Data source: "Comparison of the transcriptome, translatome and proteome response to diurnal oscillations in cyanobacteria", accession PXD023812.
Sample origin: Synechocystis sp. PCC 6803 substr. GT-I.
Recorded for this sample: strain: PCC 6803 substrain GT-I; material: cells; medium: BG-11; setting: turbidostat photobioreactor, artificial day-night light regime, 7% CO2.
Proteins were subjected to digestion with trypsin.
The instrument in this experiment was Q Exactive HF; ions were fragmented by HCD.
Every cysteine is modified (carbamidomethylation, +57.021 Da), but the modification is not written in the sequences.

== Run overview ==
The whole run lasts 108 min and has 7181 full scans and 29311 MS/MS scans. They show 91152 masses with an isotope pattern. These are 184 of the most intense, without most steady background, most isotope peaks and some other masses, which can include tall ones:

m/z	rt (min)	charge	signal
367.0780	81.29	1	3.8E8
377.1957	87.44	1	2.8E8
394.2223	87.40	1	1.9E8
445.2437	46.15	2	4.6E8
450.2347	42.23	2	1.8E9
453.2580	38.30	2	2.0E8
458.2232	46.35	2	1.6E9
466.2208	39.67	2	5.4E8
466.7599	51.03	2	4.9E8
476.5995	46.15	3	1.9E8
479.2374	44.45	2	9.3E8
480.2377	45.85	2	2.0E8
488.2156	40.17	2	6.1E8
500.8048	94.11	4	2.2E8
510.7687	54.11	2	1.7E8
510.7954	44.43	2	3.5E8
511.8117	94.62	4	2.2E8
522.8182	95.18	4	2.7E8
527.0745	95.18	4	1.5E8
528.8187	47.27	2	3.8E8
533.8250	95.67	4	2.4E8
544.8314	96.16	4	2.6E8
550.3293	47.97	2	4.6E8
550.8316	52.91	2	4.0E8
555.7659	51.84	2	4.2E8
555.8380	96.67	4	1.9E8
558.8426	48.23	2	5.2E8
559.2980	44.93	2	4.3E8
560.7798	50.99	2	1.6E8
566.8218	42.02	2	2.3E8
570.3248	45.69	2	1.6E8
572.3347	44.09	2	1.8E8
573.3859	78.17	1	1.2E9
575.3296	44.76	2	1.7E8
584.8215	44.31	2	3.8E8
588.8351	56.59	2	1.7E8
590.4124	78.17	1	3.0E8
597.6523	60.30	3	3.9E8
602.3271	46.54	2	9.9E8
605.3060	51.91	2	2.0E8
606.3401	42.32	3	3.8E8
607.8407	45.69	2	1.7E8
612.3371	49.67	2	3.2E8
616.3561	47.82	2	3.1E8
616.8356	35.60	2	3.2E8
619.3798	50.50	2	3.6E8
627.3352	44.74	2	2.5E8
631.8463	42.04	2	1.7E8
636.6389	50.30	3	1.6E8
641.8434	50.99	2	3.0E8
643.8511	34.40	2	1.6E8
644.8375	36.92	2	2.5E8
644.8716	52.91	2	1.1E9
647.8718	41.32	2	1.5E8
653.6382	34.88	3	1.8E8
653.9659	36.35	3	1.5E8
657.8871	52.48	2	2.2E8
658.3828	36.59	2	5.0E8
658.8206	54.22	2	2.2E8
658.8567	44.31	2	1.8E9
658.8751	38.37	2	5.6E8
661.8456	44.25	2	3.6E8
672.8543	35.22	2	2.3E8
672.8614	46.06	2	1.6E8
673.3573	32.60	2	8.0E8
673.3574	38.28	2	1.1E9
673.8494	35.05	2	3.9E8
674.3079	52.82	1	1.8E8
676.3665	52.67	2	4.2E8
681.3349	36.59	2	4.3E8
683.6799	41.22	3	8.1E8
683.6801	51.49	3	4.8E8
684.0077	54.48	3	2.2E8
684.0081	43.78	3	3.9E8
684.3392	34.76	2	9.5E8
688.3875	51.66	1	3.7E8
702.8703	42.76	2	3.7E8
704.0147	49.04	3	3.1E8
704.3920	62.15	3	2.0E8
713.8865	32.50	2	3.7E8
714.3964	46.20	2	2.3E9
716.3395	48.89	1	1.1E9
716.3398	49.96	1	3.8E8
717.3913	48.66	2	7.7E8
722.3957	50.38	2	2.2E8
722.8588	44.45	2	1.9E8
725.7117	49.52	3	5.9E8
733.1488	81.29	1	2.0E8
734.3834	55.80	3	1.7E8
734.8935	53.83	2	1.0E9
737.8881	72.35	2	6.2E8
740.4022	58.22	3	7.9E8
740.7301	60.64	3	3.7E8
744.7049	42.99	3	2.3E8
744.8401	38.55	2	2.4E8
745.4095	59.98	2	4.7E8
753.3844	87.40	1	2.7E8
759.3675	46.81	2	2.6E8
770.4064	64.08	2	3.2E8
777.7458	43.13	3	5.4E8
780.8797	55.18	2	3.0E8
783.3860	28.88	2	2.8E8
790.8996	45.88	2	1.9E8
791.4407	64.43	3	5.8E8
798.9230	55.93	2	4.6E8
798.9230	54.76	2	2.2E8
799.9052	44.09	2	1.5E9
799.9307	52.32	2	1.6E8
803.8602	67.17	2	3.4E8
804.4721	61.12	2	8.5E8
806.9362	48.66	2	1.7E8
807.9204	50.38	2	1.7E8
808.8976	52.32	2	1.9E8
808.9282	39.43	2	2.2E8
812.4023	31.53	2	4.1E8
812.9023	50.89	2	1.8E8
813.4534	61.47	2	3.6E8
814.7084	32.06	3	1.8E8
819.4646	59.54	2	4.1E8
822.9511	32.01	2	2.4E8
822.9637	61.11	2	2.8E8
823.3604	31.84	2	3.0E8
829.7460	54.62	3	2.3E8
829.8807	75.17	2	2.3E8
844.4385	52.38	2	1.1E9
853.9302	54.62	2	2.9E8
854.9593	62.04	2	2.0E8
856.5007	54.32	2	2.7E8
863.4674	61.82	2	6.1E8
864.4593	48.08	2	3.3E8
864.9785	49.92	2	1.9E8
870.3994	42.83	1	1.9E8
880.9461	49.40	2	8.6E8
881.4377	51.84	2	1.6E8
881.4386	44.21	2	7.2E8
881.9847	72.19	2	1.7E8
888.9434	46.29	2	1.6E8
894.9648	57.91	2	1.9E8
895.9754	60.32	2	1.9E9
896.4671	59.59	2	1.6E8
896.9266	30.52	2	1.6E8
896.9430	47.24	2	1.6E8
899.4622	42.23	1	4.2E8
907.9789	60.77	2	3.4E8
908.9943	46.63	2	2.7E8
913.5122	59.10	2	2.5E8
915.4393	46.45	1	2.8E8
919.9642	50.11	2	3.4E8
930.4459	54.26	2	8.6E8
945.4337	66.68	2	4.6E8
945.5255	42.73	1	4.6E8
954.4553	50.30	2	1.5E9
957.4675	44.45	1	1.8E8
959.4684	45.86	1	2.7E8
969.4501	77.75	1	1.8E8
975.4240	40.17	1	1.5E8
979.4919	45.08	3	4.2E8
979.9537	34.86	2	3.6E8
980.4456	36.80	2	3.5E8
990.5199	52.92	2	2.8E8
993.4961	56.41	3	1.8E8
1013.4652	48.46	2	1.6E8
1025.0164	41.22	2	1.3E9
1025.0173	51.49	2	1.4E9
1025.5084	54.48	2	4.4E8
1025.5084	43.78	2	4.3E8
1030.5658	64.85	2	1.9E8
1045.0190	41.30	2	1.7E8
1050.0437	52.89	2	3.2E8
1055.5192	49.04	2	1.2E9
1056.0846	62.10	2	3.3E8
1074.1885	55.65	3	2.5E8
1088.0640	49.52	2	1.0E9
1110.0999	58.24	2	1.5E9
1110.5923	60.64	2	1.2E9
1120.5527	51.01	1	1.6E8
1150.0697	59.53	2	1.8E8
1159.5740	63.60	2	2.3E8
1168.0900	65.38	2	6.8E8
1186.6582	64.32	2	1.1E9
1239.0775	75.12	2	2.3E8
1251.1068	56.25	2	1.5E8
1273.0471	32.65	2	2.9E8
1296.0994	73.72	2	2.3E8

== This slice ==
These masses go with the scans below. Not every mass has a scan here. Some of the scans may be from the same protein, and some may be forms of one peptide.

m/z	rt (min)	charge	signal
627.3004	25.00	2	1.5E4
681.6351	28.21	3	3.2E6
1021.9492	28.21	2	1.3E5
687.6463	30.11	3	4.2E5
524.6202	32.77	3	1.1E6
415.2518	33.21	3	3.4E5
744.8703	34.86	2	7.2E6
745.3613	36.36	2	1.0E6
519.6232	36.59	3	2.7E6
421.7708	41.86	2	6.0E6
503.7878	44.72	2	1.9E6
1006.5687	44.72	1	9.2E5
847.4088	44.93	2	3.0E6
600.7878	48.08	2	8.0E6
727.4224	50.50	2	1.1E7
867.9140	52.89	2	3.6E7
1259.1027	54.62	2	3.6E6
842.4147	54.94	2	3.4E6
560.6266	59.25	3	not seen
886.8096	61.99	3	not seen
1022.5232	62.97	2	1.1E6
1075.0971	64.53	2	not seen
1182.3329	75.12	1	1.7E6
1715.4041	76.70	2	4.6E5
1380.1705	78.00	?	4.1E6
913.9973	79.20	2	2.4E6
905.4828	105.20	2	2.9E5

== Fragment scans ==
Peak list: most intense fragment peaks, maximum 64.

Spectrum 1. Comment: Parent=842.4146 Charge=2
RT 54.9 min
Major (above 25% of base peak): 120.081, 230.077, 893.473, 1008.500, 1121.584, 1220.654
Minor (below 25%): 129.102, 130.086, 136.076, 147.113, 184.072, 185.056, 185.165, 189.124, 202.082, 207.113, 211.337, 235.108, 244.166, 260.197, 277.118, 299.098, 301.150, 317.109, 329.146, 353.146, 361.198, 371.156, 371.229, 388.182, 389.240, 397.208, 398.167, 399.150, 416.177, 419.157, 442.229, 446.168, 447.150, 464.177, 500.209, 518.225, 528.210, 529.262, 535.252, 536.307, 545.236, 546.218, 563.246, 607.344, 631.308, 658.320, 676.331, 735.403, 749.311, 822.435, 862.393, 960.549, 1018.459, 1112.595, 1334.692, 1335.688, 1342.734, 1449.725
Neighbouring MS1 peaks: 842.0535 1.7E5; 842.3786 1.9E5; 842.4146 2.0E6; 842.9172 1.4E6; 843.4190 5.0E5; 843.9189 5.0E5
Fragment matches:
147.113  y1
260.197  y2
389.240  y3
536.307  y4
607.344  y5
735.403  y6
822.435  y7
893.473  y8
1008.500  y9
1121.584  y10
1220.654  y11
1334.692  y12
1449.725  y13
235.108  b2
464.177  b4
563.246  b5
676.331  b6
862.393  b8
129.102  y1-H2O
130.086  y1-NH3
371.229  y3-H2O
446.168  b4-H2O
447.150  b4-NH3
545.236  b5-H2O
546.218  b5-NH3
658.320  b6-H2O
207.113  a2
535.252  a5
202.082  internal-N[Deamidated]N-CO
230.077  internal-N[Deamidated]N
277.118  internal-FE
299.098  internal-SN[Deamidated]N-H2O
317.109  internal-SN[Deamidated]N
329.146  internal-N[Deamidated]NV
416.177  internal-SN[Deamidated]NV
442.229  internal-N[Deamidated]NVL
120.081  F immonium
1335.688  y12 isotope
Best candidate: FSN[Deamidated]NVLDASQAFELK, probability 70%; or FSNN[Deamidated]VLDASQAFELK, probability 25%
Source protein: oligopeptidase A (prlC, P74571)

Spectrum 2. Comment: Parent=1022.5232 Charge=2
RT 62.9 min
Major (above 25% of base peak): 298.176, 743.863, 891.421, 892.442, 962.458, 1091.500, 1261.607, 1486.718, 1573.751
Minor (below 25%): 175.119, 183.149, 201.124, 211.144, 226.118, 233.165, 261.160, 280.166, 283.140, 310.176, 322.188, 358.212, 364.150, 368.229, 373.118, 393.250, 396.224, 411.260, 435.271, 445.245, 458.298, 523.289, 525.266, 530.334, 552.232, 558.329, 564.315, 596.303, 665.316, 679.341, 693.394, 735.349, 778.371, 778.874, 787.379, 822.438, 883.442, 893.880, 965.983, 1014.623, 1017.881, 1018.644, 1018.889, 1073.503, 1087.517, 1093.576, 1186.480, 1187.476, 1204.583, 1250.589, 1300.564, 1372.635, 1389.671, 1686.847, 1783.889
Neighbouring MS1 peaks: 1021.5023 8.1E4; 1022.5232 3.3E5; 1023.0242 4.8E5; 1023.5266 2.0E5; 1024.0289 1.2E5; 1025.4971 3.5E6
Fragment matches:
175.119  y1
322.188  y2
435.271  y3
564.315  y4
679.341  y5
891.421  y7
962.458  y8
1091.500  y9
1204.583  y10
1261.607  y11
1389.671  y12
1486.718  y13
743.863  y13 2+
1573.751  y14
787.379  y14 2+
1686.847  y15
1783.889  y16
892.442  y16 2+
965.983  y17 2+
261.160  b2
358.212  b3
558.329  b5
1372.635  y12-NH3
735.349  y13-NH3 2+
778.371  y14-H2O 2+
883.442  y16-H2O 2+
233.165  a2
530.334  a5
183.149  internal-PL-CO
201.124  internal-LS
211.144  internal-PL
226.118  internal-PQ
280.166  internal-PLS-H2O
283.140  internal-PQG
298.176  internal-PLS
396.224  internal-PQGL
445.245  internal-FPLS
523.289  internal-PLSPQ
525.266  internal-PQGLE
596.303  internal-PQGLEA
778.874  y14-H2O 2+ isotope
Best candidate: LFPLSPQGLEAPDDEIFR, probability 99%
Source protein: ATP synthase gamma chain (atpG, P17253)

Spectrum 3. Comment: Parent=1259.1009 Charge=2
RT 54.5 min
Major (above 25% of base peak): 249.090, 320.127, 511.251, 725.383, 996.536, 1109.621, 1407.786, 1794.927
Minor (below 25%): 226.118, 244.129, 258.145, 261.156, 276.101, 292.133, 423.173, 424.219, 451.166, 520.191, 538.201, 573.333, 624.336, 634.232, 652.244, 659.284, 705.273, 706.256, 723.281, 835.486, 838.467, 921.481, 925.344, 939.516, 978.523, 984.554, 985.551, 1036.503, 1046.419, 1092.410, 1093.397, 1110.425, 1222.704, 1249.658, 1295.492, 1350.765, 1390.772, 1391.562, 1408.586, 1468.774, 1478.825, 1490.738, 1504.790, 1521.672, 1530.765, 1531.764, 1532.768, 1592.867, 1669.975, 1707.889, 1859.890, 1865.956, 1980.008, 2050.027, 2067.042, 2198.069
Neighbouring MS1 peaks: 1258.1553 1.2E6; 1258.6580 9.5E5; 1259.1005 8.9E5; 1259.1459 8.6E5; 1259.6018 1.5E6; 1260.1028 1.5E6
Fragment matches:
261.156  y2
424.219  y3
511.251  y4
624.336  y5
725.383  y6
838.467  y7
939.516  y8
996.536  y9
1109.621  y10
1222.704  y11
1350.765  y12
1407.786  y13
1478.825  y14
1592.867  y15
1707.889  y16
1794.927  y17
1865.956  y18
1980.008  y19
2067.042  y20
2198.069  y21
249.090  b2
320.127  b3
451.166  b4
538.201  b5
652.244  b6
723.281  b7
925.344  b9
1110.425  b11
1295.492  b13
1408.586  b14
1521.672  b15
244.129  y2-NH3
978.523  y9-H2O
2050.027  y20-NH3
520.191  b5-H2O
634.232  b6-H2O
659.284  b7-CH4SO
705.273  b7-H2O
706.256  b7-NH3
1046.419  b11-CH4SO
1092.410  b11-H2O
1093.397  b11-NH3
1391.562  b14-NH3
292.133  a3
423.173  a4
Best candidate: M[Oxidation]TAMSNASDNAGQLIGTLTLSYNK, probability 99%
Source protein: ATP synthase gamma chain (atpG, P17253)

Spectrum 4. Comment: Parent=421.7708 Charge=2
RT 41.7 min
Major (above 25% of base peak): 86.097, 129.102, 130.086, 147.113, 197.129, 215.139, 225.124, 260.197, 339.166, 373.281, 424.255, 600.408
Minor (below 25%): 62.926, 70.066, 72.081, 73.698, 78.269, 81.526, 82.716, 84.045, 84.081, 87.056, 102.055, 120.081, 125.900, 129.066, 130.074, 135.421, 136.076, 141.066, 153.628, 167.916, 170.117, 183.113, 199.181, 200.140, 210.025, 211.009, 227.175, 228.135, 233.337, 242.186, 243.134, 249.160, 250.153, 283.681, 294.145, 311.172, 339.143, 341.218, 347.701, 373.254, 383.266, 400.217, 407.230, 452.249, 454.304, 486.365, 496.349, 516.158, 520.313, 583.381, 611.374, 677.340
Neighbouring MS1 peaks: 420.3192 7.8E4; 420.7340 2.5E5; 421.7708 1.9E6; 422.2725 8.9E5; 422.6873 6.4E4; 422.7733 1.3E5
Fragment matches:
147.113  y1
260.197  y2
373.281  y3
486.365  y4
600.408  y5
243.134  b2
129.102  y1-H2O
130.086  y1-NH3
242.186  y2-H2O
583.381  y5-NH3
225.124  b2-H2O
339.166  b3-H2O
452.249  b4-H2O
102.055  a1
215.139  a2
199.181  internal-II-CO
200.140  internal-LN-CO
227.175  internal-II
228.135  internal-LN
341.218  internal-LNI
454.304  internal-LNII
84.045  E-H2O immonium
84.081  K-NH3 immonium
86.097  L/I immonium
87.056  N immonium
Best candidate: ELNIILK, probability 99%
Source protein: Translation initiation factor IF-2 (infB, P72689)

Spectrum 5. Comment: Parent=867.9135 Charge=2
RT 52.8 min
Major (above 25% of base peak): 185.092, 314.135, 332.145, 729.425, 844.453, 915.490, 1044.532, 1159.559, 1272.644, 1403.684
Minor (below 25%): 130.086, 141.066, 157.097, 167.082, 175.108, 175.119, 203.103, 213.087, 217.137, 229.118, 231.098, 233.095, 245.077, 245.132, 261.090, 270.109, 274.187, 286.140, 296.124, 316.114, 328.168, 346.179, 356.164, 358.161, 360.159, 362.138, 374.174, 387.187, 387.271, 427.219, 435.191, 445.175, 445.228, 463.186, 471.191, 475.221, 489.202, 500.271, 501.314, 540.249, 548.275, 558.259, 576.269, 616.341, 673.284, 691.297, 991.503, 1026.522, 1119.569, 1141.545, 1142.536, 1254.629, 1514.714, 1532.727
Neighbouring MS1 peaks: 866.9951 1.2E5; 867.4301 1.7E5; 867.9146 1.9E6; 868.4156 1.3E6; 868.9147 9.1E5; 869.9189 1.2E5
Fragment matches:
175.119  y1
274.187  y2
387.271  y3
501.314  y4
616.341  y5
729.425  y6
844.453  y7
915.490  y8
1044.532  y9
1159.559  y10
1272.644  y11
1403.684  y12
1532.727  y13
203.103  b2
332.145  b3
463.186  b4
576.269  b5
691.297  b6
1026.522  y9-H2O
1141.545  y10-H2O
1142.536  y10-NH3
1254.629  y11-H2O
1514.714  y13-H2O
185.092  b2-H2O
314.135  b3-H2O
445.175  b4-H2O
558.259  b5-H2O
673.284  b6-H2O
175.108  a2
435.191  a4
548.275  a5
213.087  internal-TE-H2O
217.137  internal-ML-CO
229.118  internal-LD
231.098  internal-TE
233.095  internal-EM-CO
245.077  internal-DE
245.132  internal-ML
261.090  internal-EM
316.114  internal-DEA
356.164  internal-EML-H2O
358.161  internal-LDE
360.159  internal-MLD
362.138  internal-TEM
374.174  internal-EML
475.221  internal-TEML
489.202  internal-EMLD
Best candidate: TTEMLDEADLDNLVR, probability 99%
Source protein: Translation initiation factor IF-2 (infB, P72689)

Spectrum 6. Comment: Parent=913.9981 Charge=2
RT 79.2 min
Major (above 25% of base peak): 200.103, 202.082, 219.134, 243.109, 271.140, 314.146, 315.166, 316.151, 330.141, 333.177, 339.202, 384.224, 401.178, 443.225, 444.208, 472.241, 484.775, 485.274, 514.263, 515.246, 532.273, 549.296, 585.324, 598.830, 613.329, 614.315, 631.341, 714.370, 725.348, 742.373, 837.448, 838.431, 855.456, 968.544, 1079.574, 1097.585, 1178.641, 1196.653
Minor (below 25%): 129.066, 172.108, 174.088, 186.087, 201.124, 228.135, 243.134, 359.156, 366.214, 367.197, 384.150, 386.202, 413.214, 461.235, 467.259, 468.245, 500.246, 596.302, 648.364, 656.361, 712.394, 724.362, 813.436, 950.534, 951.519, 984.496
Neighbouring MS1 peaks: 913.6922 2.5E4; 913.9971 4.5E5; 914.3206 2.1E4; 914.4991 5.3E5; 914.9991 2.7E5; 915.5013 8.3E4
Fragment matches:
219.134  y2
333.177  y3
461.235  y5
532.273  y6
631.341  y7
200.103  b2
271.140  b3
384.224  b4
485.274  b5
613.329  b6
742.373  b7
855.456  b8
968.544  b9
1097.585  b10
1196.653  b11
201.124  y2-H2O
315.166  y3-H2O
316.151  y3-NH3
386.202  y4-H2O
443.225  y5-H2O
444.208  y5-NH3
514.263  y6-H2O
515.246  y6-NH3
614.315  y7-NH3
712.394  y8-H2O
366.214  b4-H2O
367.197  b4-NH3
467.259  b5-H2O
468.245  b5-NH3
596.302  b6-NH3
724.362  b7-H2O
725.348  b7-NH3
837.448  b8-H2O
838.431  b8-NH3
950.534  b9-H2O
951.519  b9-NH3
1079.574  b10-H2O
1178.641  b11-H2O
172.108  a2
129.066  internal-AG
174.088  internal-NS-CO
186.087  internal-AN
202.082  internal-NS
228.135  internal-VAG
243.109  internal-GAN
243.134  internal-EL
314.146  internal-AGAN
330.141  internal-GANS
359.156  internal-TQE
472.241  internal-ITQE
Best candidate: QAAITQELLEVVAGANSL, probability 99%
Source protein: ATP synthase gamma chain (atpG, P17253)

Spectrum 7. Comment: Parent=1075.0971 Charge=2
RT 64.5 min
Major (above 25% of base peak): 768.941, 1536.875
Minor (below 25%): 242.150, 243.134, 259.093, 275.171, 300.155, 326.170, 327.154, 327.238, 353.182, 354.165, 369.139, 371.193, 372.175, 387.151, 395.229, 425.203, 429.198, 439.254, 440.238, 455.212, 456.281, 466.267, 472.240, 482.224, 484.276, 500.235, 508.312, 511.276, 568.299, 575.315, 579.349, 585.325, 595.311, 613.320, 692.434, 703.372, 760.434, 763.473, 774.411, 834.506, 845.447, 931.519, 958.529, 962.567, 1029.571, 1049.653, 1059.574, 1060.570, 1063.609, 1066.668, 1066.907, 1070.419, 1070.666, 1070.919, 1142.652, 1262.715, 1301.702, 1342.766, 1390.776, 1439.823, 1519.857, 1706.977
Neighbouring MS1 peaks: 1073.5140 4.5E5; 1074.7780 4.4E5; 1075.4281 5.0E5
Fragment matches:
275.171  y2
575.315  y5
703.372  y6
774.411  y7
845.447  y8
958.529  y9
1029.571  y10
1142.652  y11
1342.766  y13
1439.823  y14
1536.875  y15
768.941  y15 2+
1706.977  y17
259.093  b2
372.175  b3
500.235  b5
613.320  b6
1519.857  y15-NH3
760.434  y15-NH3 2+
354.165  b3-H2O
425.203  b4-H2O
482.224  b5-H2O
595.311  b6-H2O
472.240  a5
585.325  a6
242.150  internal-IAG
243.134  internal-EI
371.193  internal-EIAG
395.229  internal-LPPS
508.312  internal-PPSLL
579.349  internal-PPSLLA
Best candidate: EEIAGLPPSLLALAAQTAQQK, probability 99%
Source protein: oligopeptidase A (prlC, P74571)

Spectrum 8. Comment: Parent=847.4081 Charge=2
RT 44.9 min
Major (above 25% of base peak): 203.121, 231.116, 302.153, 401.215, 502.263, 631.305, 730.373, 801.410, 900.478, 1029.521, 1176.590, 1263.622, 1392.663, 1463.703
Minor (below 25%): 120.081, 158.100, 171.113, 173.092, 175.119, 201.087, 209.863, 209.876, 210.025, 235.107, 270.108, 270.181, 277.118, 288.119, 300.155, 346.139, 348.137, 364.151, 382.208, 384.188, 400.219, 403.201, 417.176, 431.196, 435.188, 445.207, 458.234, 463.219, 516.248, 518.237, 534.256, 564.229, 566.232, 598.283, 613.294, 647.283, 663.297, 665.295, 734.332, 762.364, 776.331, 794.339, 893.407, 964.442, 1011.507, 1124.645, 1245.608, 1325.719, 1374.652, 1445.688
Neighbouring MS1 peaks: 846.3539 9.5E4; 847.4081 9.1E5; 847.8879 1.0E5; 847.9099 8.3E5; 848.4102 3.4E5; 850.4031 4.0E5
Fragment matches:
175.119  y1
401.215  y3
502.263  y4
631.305  y5
730.373  y6
801.410  y7
900.478  y8
1029.521  y9
1176.590  y10
1263.622  y11
1392.663  y12
1463.703  y13
231.116  b2
302.153  b3
431.196  b4
665.295  b6
794.339  b7
893.407  b8
964.442  b9
384.188  y3-NH3
613.294  y5-H2O
1011.507  y9-H2O
1245.608  y11-H2O
1374.652  y12-H2O
1445.688  y13-H2O
647.283  b6-H2O
776.331  b7-H2O
203.121  a2
403.201  a4
171.113  internal-VA
173.092  internal-AE-CO
201.087  internal-AE
235.107  internal-SF
270.108  internal-AES-H2O
270.181  internal-VAV
277.118  internal-FE
288.119  internal-AES
300.155  internal-VAE
346.139  internal-ESF-H2O
364.151  internal-ESF
435.188  internal-AESF
463.219  internal-SFEV
120.081  F immonium
Best candidate: MVAESFEVAVETPER, probability 99%
Source protein: Translation initiation factor IF-2 (infB, P72689)

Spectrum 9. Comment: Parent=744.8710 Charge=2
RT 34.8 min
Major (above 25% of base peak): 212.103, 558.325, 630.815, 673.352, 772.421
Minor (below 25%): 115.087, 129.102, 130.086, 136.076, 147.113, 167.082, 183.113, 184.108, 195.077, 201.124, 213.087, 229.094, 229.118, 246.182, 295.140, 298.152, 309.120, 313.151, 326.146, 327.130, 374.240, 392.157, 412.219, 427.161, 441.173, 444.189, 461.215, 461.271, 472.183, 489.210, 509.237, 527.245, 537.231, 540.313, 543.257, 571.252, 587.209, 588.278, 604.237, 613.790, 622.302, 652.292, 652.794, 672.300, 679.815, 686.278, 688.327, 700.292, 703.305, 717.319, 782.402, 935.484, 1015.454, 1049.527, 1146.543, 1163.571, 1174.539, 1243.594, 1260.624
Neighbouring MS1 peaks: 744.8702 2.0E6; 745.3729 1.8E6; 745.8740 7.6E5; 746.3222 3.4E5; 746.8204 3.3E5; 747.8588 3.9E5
Fragment matches:
147.113  y1
246.182  y2
374.240  y3
461.271  y4
558.325  y5
673.352  y6
772.421  y7
935.484  y8
1049.527  y9
1163.571  y10
1260.624  y11
630.815  y11 2+
688.327  y12 2+
229.118  b2
717.319  b6
129.102  y1-H2O
130.086  y1-NH3
540.313  y5-H2O
1146.543  y10-NH3
1243.594  y11-NH3
622.302  y11-NH3 2+
679.815  y12-NH3 2+
537.231  b5-NH3
700.292  b6-NH3
201.124  a2
184.108  internal-PN-CO
212.103  internal-PN
213.087  internal-DP
229.094  internal-NN
295.140  internal-PSQ-H2O
313.151  internal-PSQ
326.146  internal-PNN
327.130  internal-DPN
392.157  internal-NNY
412.219  internal-PSQV
441.173  internal-DPNN
489.210  internal-PNNY
588.278  internal-PNNYV
703.305  internal-PNNYVD
136.076  Y immonium
Best candidate: IDPNNYVDPSQVK, probability 99%
Source protein: Slr2144 protein (slr2144, P73681)

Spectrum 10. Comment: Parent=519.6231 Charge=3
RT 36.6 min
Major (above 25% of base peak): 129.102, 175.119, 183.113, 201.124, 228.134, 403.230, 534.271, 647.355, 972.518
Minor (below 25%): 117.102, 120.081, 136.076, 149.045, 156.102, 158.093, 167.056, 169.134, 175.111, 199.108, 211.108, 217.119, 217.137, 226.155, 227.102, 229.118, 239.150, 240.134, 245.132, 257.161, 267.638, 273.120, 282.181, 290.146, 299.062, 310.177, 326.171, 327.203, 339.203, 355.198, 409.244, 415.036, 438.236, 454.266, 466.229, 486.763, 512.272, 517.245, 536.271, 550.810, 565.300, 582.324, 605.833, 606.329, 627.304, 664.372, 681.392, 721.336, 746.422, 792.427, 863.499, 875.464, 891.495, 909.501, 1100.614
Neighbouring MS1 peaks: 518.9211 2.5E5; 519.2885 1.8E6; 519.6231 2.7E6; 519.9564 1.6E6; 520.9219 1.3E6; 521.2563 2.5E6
Fragment matches:
175.119  y1
290.146  y2
403.230  y3
534.271  y4
267.638  y4 2+
647.355  y5
746.422  y6
875.464  y7
438.236  y7 2+
972.518  y8
486.763  y8 2+
1100.614  y9
550.810  y9 2+
664.372  y11 2+
229.118  b2
681.392  b6
909.501  b8
158.093  y1-NH3
273.120  y2-NH3
517.245  y4-NH3
605.833  y10-H2O 2+
606.329  y10-NH3 2+
211.108  b2-H2O
310.177  b3-H2O
792.427  b7-H2O
891.495  b8-H2O
201.124  a2
199.108  internal-PE-CO
217.137  internal-IM-CO
226.155  internal-KP
227.102  internal-PE
228.134  internal-VQ
245.132  internal-IM
257.161  internal-QK
326.171  internal-PEV
327.203  internal-VVQ
355.198  internal-KPE
454.266  internal-KPEV
Best candidate: EVVQKPEVIMLDR at M+1, probability 99%
Source protein: Translation initiation factor IF-2 (infB, P72689)

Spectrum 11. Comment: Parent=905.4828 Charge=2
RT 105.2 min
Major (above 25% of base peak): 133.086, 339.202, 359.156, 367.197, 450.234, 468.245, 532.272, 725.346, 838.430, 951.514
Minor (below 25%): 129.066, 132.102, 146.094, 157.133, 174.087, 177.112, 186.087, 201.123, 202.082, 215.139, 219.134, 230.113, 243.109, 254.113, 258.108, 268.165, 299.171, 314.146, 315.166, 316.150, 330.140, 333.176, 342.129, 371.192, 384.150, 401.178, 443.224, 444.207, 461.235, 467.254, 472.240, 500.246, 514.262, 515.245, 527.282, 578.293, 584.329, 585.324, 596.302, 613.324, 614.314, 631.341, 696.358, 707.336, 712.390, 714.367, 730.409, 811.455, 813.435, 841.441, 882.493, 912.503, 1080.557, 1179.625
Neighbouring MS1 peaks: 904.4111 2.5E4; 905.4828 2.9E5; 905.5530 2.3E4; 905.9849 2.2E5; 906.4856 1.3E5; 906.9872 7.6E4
Against scan 6, the neutral mass is about 17.03 Da lighter. The peaks in common include that scan's y2, y3, y5, y6 and y7. Moved by the same mass: scan 6's b3 to 254.113, b4 to 367.197, b5 to 468.245, b6 to 596.302, b7 to 725.346.
Fragment matches:
132.102  y1
219.134  y2
333.176  y3
461.235  y5
532.272  y6
631.341  y7
730.409  y8
254.113  b3
367.197  b4
468.245  b5
596.302  b6
725.346  b7
838.430  b8
951.514  b9
1080.557  b10
1179.625  b11
201.123  y2-H2O
315.166  y3-H2O
316.150  y3-NH3
443.224  y5-H2O
444.207  y5-NH3
514.262  y6-H2O
515.245  y6-NH3
614.314  y7-NH3
841.441  y9-H2O
450.234  b5-H2O
578.293  b6-H2O
707.336  b7-H2O
339.202  a4
129.066  internal-AG
174.087  internal-NS-CO
186.087  internal-AN
202.082  internal-NS
215.139  internal-IT
230.113  internal-TQ
243.109  internal-GAN
258.108  internal-QE
299.171  internal-VAGA
314.146  internal-AGAN
330.140  internal-GANS
359.156  internal-TQE
371.192  internal-QEL
472.240  internal-ITQE
Best candidate: [Gln->pyro-Glu]-QAAITQELLEVVAGANSL, probability 99%
Source protein: ATP synthase gamma chain (atpG, P17253)

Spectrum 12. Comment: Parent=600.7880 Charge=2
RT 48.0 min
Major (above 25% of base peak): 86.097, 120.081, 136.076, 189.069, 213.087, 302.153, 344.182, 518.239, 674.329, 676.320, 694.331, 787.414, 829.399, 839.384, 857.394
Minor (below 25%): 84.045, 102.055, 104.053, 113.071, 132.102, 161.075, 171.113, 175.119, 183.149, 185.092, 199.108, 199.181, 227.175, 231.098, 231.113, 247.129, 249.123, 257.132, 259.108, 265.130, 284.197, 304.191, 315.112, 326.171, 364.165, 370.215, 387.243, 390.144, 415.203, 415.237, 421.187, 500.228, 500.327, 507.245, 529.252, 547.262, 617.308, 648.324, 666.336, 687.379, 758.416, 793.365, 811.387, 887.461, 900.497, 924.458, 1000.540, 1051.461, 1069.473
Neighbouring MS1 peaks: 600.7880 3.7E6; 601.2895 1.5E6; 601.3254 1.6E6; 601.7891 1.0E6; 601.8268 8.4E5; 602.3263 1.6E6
Fragment matches: -
Best candidate: no reliable match
A peptide near this m/z would explain some peaks: GMLILGVPGCGK/2 at m/z 601.33, with b2 189.069, b3 302.153, y3 364.165, b4 415.237, y4 421.187, y5 518.239, y6 617.308, y7 674.329, y8 787.414, y9 900.497

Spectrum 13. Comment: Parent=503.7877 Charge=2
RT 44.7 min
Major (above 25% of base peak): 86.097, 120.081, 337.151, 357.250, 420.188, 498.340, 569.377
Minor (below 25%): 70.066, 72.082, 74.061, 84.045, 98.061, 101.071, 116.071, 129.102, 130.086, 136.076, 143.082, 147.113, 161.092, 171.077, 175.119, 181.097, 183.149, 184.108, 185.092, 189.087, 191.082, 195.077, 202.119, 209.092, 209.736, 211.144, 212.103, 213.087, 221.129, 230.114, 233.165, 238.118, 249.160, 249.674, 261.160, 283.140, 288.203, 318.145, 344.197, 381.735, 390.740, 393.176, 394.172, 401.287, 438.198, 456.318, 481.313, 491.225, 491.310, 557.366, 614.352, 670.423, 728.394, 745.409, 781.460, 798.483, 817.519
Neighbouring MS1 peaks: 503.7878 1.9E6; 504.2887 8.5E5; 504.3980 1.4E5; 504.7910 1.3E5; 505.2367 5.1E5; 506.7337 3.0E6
Fragment matches:
175.119  y1
288.203  y2
401.287  y3
498.340  y4
249.674  y4 2+
569.377  y5
670.423  y6
798.483  y7
209.092  b2
337.151  b3
438.198  b4
481.313  y4-NH3
781.460  y7-NH3
390.740  y7-H2O 2+
191.082  b2-H2O
420.188  b4-H2O
491.225  b5-H2O
84.045  a1
181.097  a2
183.149  internal-PL-CO
202.119  internal-QT-CO
211.144  internal-PL
212.103  internal-QT-H2O
230.114  internal-QT
70.066  P immonium
74.061  T immonium
86.097  L/I immonium
101.071  Q immonium
Best candidate: [Gln->pyro-Glu]-QPQTAPLLR, probability 99%
Source protein: oligopeptidase A (prlC, P74571)

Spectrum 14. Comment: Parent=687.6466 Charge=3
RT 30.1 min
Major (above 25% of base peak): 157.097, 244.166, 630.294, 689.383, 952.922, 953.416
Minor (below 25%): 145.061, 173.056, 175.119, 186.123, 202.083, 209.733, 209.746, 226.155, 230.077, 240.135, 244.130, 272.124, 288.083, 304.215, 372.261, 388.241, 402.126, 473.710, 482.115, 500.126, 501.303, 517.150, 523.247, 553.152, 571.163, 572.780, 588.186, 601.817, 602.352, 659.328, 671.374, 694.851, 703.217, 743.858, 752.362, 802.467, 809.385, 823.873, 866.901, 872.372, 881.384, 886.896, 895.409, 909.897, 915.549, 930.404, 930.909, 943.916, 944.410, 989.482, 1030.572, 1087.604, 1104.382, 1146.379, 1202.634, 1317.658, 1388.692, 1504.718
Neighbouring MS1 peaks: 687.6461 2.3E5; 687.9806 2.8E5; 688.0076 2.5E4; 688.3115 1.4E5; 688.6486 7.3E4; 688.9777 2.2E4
Fragment matches:
244.166  y2
372.261  y3
501.303  y4
602.352  y5
689.383  y6
802.467  y7
915.549  y8
1030.572  y9
1087.604  y10
1202.634  y11
601.817  y11 2+
1317.658  y12
659.328  y12 2+
1388.692  y13
694.851  y13 2+
752.362  y14 2+
809.385  y15 2+
866.901  y16 2+
895.409  y17 2+
952.922  y18 2+
157.097  b2
272.124  b3
1146.379  b12
226.155  y2-H2O
671.374  y6-H2O
886.896  y17-NH3 2+
943.916  y18-H2O 2+
944.410  y18-NH3 2+
244.130  a3
145.061  internal-DG-CO
173.056  internal-DG
202.083  internal-DN-CO
230.077  internal-DN
288.083  internal-DGD
402.126  internal-DGDN
Best candidate: GVDGDNDADDGDLLSTEKPK, probability 99%
Source protein: Translation initiation factor IF-2 (infB, P72689)

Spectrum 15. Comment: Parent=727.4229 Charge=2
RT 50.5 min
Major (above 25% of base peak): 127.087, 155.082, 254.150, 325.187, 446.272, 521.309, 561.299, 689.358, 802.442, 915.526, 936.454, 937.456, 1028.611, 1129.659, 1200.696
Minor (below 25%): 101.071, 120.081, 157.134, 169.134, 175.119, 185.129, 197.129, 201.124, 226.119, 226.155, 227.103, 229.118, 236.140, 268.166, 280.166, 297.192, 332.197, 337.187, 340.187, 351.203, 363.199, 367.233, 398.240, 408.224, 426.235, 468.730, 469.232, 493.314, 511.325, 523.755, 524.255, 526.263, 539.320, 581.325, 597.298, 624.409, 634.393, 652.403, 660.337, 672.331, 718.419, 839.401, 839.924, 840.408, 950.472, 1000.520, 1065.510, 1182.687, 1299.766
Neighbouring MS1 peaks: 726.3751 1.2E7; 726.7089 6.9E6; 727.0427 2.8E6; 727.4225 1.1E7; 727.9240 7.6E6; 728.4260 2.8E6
Fragment matches:
175.119  y1
446.272  y4
561.299  y5
689.358  y6
802.442  y7
915.526  y8
1028.611  y9
1129.659  y10
1200.696  y11
1299.766  y12
155.082  b2
254.150  b3
325.187  b4
426.235  b5
539.320  b6
652.403  b7
672.331  y6-NH3
1182.687  y11-H2O
236.140  b3-H2O
408.224  b5-H2O
521.309  b6-H2O
634.393  b7-H2O
127.087  a2
226.155  a3
297.192  a4
398.240  a5
511.325  a6
624.409  a7
718.419  precursor-H2O 2+
169.134  internal-PV-CO
197.129  internal-PV
268.166  internal-PVA
101.071  Q immonium
Best candidate: GPVATLLIQN[Deamidated]GTLR, probability 99%
Source protein: Translation initiation factor IF-2 (infB, P72689)

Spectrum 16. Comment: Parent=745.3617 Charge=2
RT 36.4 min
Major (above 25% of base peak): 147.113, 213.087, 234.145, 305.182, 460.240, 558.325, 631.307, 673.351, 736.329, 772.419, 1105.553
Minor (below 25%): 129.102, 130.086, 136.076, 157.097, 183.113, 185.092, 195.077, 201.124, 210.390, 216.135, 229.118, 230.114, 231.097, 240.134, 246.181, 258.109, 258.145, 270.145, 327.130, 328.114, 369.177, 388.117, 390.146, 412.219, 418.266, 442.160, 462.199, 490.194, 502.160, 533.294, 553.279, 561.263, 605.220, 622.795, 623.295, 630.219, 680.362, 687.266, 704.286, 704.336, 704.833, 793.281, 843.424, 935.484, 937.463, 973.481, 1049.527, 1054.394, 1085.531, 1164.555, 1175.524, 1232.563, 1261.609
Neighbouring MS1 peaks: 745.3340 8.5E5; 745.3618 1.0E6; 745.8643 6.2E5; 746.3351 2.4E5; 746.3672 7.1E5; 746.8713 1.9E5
Against scan 9, this peptide measures about 0.98 Da heavier. Shared peaks include that scan's b2, y1, y2, y5, y6, y7, y8 and y9. Shifted by that mass, divided by the ion's charge: that scan's y10 to 1164.555, y11 to 1261.609, y11 2+ to 631.307.
Fragment matches:
147.113  y1
246.181  y2
558.325  y5
673.351  y6
772.419  y7
935.484  y8
1049.527  y9
1164.555  y10
1261.609  y11
631.307  y11 2+
229.118  b2
129.102  y1-H2O
130.086  y1-NH3
622.795  y11-NH3 2+
201.124  a2
327.130  internal-PN[Deamidated]N
328.114  internal-DPN[Deamidated]
412.219  internal-PSQV
442.160  internal-DPN[Deamidated]N
490.194  internal-PN[Deamidated]NY
704.286  internal-PN[Deamidated]NYVD
136.076  Y immonium
Best candidate: IDPN[Deamidated]NYVDPSQVK, probability 98%
Source protein: Slr2144 protein (slr2144, P73681)

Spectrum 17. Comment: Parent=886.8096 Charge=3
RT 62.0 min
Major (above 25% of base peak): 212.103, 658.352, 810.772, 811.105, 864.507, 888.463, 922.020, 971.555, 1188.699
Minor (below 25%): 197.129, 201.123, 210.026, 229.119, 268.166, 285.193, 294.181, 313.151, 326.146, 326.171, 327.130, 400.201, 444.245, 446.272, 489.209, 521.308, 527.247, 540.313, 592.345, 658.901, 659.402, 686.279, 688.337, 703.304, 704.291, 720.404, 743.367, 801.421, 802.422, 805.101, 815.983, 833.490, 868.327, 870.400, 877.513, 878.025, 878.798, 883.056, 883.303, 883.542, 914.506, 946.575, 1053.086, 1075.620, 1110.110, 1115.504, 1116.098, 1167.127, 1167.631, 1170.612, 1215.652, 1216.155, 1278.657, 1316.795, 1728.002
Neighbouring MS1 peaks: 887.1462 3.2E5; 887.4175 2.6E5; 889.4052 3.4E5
Relative to scan 9, the neutral mass is about 1169.68 Da heavier. Shared peaks include scan 9's b2. Shifted by that mass, divided by the ion's charge: that scan's y1 to 1316.795 (y12 here), y5 to 1728.002 (y16 here), y11 2+ to 1215.652 (y22 2+ here).
Fragment matches:
294.181  y2
521.308  y5
592.345  y6
720.404  y7
833.490  y8
946.575  y9
1075.620  y10
1188.699  y11
1316.795  y12
658.901  y12 2+
815.983  y15 2+
1728.002  y16
864.507  y16 2+
922.020  y17 2+
971.555  y18 2+
1053.086  y19 2+
1110.110  y20 2+
1167.127  y21 2+
1215.652  y22 2+
810.772  y22 3+
229.119  b2
326.171  b3
1115.504  b10
201.123  a2
313.151  internal-PSQ
326.146  internal-PNN
327.130  internal-DPN
489.209  internal-PNNY
540.313  internal-PSQVK
703.304  internal-PNNYVD
659.402  y12 2+ isotope
811.105  y22 3+ isotope
1167.631  y21 2+ isotope
1216.155  y22 2+ isotope
Best candidate: IDPNNYVDPSQVKLELLQAGGLFK, probability 99%
Source protein: Slr2144 protein (slr2144, P73681)

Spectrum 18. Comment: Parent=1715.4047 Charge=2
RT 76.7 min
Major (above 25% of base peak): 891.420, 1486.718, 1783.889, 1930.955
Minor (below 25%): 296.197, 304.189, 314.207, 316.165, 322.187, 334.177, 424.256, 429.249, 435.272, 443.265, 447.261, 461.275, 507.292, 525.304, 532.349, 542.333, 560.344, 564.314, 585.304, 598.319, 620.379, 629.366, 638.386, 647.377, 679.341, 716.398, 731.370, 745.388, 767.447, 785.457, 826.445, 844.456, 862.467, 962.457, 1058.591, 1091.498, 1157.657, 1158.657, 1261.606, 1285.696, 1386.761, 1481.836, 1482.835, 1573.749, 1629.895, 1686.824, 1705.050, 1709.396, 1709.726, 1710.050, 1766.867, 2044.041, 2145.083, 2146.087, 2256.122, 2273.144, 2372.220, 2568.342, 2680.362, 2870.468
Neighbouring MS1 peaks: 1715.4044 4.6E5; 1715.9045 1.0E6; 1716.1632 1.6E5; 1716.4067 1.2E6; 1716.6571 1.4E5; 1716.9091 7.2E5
Relative to scan 2, the neutral mass is about 1385.76 Da heavier. The peaks in common include scan 2's y7, y8, y9, y11, y13, y14, y15 and y16.
Fragment matches:
322.187  y2
435.272  y3
564.314  y4
679.341  y5
891.420  y7
962.457  y8
1091.498  y9
1261.606  y11
1486.718  y13
1573.749  y14
1686.824  y15
1783.889  y16
1930.955  y17
2044.041  y18
2145.083  y19
2273.144  y20
2372.220  y21
2568.342  y23
2870.468  y26
334.177  b3
447.261  b4
560.344  b5
647.377  b6
862.467  b8
1058.591  b10
1157.657  b11
1386.761  b13
1766.867  y16-NH3
2256.122  y20-NH3
316.165  b3-H2O
429.249  b4-H2O
542.333  b5-H2O
629.366  b6-H2O
716.398  b7-H2O
844.456  b8-H2O
1481.836  b14-H2O
1629.895  b15-NH3
532.349  a5
296.197  internal-PVV
314.207  internal-SLI
424.256  internal-QPVV
525.304  internal-PVVQT
638.386  internal-PVVQTL
1158.657  b11 isotope
1482.835  b14-H2O isotope
2146.087  y19 isotope
Best candidate: FVSLISSQPVVQTLFPLSPQGLEAPDDEIFR, probability 99%
Source protein: ATP synthase gamma chain (atpG, P17253)

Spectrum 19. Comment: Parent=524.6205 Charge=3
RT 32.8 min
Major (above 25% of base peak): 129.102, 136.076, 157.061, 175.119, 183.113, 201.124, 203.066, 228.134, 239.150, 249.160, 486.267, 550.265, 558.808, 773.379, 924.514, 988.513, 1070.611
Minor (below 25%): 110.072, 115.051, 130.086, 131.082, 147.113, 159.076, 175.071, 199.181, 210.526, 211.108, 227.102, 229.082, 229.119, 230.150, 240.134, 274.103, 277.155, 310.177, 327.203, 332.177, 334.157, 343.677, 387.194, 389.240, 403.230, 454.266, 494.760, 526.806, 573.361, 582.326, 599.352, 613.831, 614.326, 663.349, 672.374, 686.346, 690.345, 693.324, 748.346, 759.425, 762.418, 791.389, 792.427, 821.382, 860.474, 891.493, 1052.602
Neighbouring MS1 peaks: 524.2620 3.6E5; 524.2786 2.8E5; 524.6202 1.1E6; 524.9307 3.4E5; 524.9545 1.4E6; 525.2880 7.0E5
Fragment matches:
175.119  y1
403.230  y3
550.265  y4
663.349  y5
332.177  y5 2+
762.418  y6
988.513  y8
494.760  y8 2+
558.808  y9 2+
672.374  y11 2+
229.119  b2
486.267  y4-CH4SO
599.352  y5-CH4SO
924.514  y8-CH4SO
526.806  y9-CH4SO 2+
613.831  y10-H2O 2+
614.326  y10-NH3 2+
211.108  b2-H2O
310.177  b3-H2O
792.427  b7-H2O
891.493  b8-H2O
201.124  a2
327.203  internal-VVQ
454.266  internal-KPEV
Best candidate: EVVQKPEVIM[Oxidation]LDR, probability 99%
Source protein: Translation initiation factor IF-2 (infB, P72689)

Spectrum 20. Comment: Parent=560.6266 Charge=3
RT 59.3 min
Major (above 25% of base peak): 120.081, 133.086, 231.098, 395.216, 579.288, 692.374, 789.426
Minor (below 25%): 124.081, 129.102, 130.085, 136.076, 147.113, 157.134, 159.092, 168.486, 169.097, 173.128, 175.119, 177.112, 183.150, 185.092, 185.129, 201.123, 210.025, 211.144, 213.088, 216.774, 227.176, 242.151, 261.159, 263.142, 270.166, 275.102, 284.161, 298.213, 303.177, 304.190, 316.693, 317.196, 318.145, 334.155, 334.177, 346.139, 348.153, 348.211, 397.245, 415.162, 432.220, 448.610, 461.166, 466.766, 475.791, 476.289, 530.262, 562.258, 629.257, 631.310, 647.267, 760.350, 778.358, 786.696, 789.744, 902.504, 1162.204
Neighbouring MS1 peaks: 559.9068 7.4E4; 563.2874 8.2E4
Fragment matches:
175.119  y1
303.177  y2
432.220  y3
579.288  y4
692.374  y5
789.426  y6
395.216  y6 2+
902.504  y7
201.123  b2
778.358  b7
562.258  y4-NH3
530.262  b5-H2O
631.310  b6-H2O
760.350  b7-H2O
173.128  a2
183.150  internal-LP-CO
211.144  internal-LP
213.088  internal-ET-H2O
231.098  internal-ET
261.159  internal-LF
348.153  internal-FAE
120.081  F immonium
Best candidate: LSFAETELPLFEQR, probability 99%
Source protein: ATP synthase gamma chain (atpG, P17253)

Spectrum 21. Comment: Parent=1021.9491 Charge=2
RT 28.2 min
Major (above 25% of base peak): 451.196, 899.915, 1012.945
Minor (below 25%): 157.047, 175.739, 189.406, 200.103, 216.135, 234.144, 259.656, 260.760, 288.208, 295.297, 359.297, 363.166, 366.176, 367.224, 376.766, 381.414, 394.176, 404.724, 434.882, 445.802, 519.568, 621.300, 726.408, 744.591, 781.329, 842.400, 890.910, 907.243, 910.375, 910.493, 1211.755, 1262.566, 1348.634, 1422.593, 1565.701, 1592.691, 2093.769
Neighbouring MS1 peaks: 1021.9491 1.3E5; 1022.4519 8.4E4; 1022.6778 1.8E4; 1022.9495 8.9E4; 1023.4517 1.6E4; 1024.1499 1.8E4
Fragment matches:
234.144  y2
394.176  y3
451.196  y4
621.300  y6
781.329  y7
910.375  y8
899.915  y16 2+
842.400  b7
1262.566  b11
1422.593  b12
1592.691  b14
216.135  y2-H2O
890.910  y16-H2O 2+
1012.945  precursor-H2O 2+
Best candidate: EDVREVNAGYECGIGCSK, probability 90%
Source protein: Translation initiation factor IF-2 (infB, P72689)

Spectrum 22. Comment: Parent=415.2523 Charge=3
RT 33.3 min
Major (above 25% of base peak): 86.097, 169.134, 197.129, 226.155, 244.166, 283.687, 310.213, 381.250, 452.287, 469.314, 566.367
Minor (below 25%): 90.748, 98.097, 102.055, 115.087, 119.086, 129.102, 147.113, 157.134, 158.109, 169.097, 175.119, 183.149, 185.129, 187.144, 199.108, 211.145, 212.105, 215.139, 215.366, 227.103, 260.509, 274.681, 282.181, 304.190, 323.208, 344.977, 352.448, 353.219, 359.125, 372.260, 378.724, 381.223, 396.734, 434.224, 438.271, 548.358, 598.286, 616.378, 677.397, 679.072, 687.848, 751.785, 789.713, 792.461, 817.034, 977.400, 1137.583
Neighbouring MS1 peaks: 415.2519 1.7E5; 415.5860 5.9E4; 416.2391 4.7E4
Fragment matches:
147.113  y1
244.166  y2
372.260  y3
469.314  y4
566.367  y5
283.687  y5 2+
792.461  y7
396.734  y7 2+
197.129  b2
310.213  b3
381.250  b4
452.287  b5
129.102  y1-H2O
226.155  y2-H2O
677.397  y6-H2O
98.097  a1
169.134  a2
157.134  internal-AI-CO
169.097  internal-AP
185.129  internal-AI
199.108  internal-PE-CO
227.103  internal-PE
323.208  internal-PPK
353.219  internal-IAAP
86.097  L/I immonium
102.055  E immonium
Best candidate: [Delta:H(2)C(2)]-VAIAAPEPPKPK, probability 90%
Source protein: Translation initiation factor IF-2 (infB, P72689)

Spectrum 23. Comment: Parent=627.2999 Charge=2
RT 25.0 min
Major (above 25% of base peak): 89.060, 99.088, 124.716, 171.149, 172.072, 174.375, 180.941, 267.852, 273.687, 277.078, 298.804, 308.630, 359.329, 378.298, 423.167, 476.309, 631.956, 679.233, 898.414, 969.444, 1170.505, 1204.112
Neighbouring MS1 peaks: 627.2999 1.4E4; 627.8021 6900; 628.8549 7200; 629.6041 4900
Fragment matches:
898.414  y8
969.444  y9
172.072  b2
Best candidate: GNIAGCYVQSGK, probability 90%
Source protein: Translation initiation factor IF-2 (infB, P72689)

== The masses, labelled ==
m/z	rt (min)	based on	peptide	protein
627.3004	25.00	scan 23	GNIAGCYVQSGK	infB
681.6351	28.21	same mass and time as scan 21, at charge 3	EDVREVNAGYECGIGCSK	infB
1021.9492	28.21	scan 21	EDVREVNAGYECGIGCSK	infB
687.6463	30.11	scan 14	GVDGDNDADDGDLLSTEKPK	infB
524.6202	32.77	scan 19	EVVQKPEVIM[Oxidation]LDR	infB
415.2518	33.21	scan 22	[Delta:H(2)C(2)]-VAIAAPEPPKPK	infB
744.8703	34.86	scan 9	IDPNNYVDPSQVK	Slr2144 protein (P73681)
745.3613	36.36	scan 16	IDPN[Deamidated]NYVDPSQVK	Slr2144 protein (P73681)
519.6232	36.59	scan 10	EVVQKPEVIMLDR at M+1	infB
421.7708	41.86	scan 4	ELNIILK	infB
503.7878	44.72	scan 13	[Gln->pyro-Glu]-QPQTAPLLR	prlC
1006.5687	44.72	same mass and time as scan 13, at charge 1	[Gln->pyro-Glu]-QPQTAPLLR	prlC
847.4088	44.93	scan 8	MVAESFEVAVETPER	infB
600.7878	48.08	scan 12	no label	-
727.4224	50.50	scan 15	GPVATLLIQN[Deamidated]GTLR	infB
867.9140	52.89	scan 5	TTEMLDEADLDNLVR	infB
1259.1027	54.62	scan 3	M[Oxidation]TAMSNASDNAGQLIGTLTLSYNK	atpG
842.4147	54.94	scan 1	FSN[Deamidated]NVLDASQAFELK (site uncertain)	prlC
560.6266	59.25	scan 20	LSFAETELPLFEQR	atpG
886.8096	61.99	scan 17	IDPNNYVDPSQVKLELLQAGGLFK	Slr2144 protein (P73681)
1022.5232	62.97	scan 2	LFPLSPQGLEAPDDEIFR	atpG
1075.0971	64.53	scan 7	EEIAGLPPSLLALAAQTAQQK	prlC
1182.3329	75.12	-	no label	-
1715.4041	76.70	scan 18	FVSLISSQPVVQTLFPLSPQGLEAPDDEIFR	atpG
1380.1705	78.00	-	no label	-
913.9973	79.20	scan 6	QAAITQELLEVVAGANSL	atpG
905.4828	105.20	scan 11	[Gln->pyro-Glu]-QAAITQELLEVVAGANSL	atpG

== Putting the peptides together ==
- Scans 1, 7 and 13: 3 peptides of oligopeptidase A (prlC, P74571). These scans cover residues 189-203, 208-228 and 696-704 of its 713 residues.
- Scans 2, 3, 6, 11, 18 and 20: 5 peptides of ATP synthase gamma chain (atpG, P17253). These scans cover residues 60-73, 177-207, 271-294 and 297-314 of its 314 residues.
- Scans 4, 5, 8, 10, 14, 15, 19, 21, 22 and 23: 9 peptides of Translation initiation factor IF-2 (infB, P72689). These scans cover residues 230-241, 272-291, 404-416, 458-472, 479-493, 687-700, 799-805, 920-931 and 960-977 of its 1001 residues.
- Scans 9, 16 and 17: 2 peptides of Slr2144 protein (slr2144, P73681). These scans cover residues 246-269 of its 301 residues.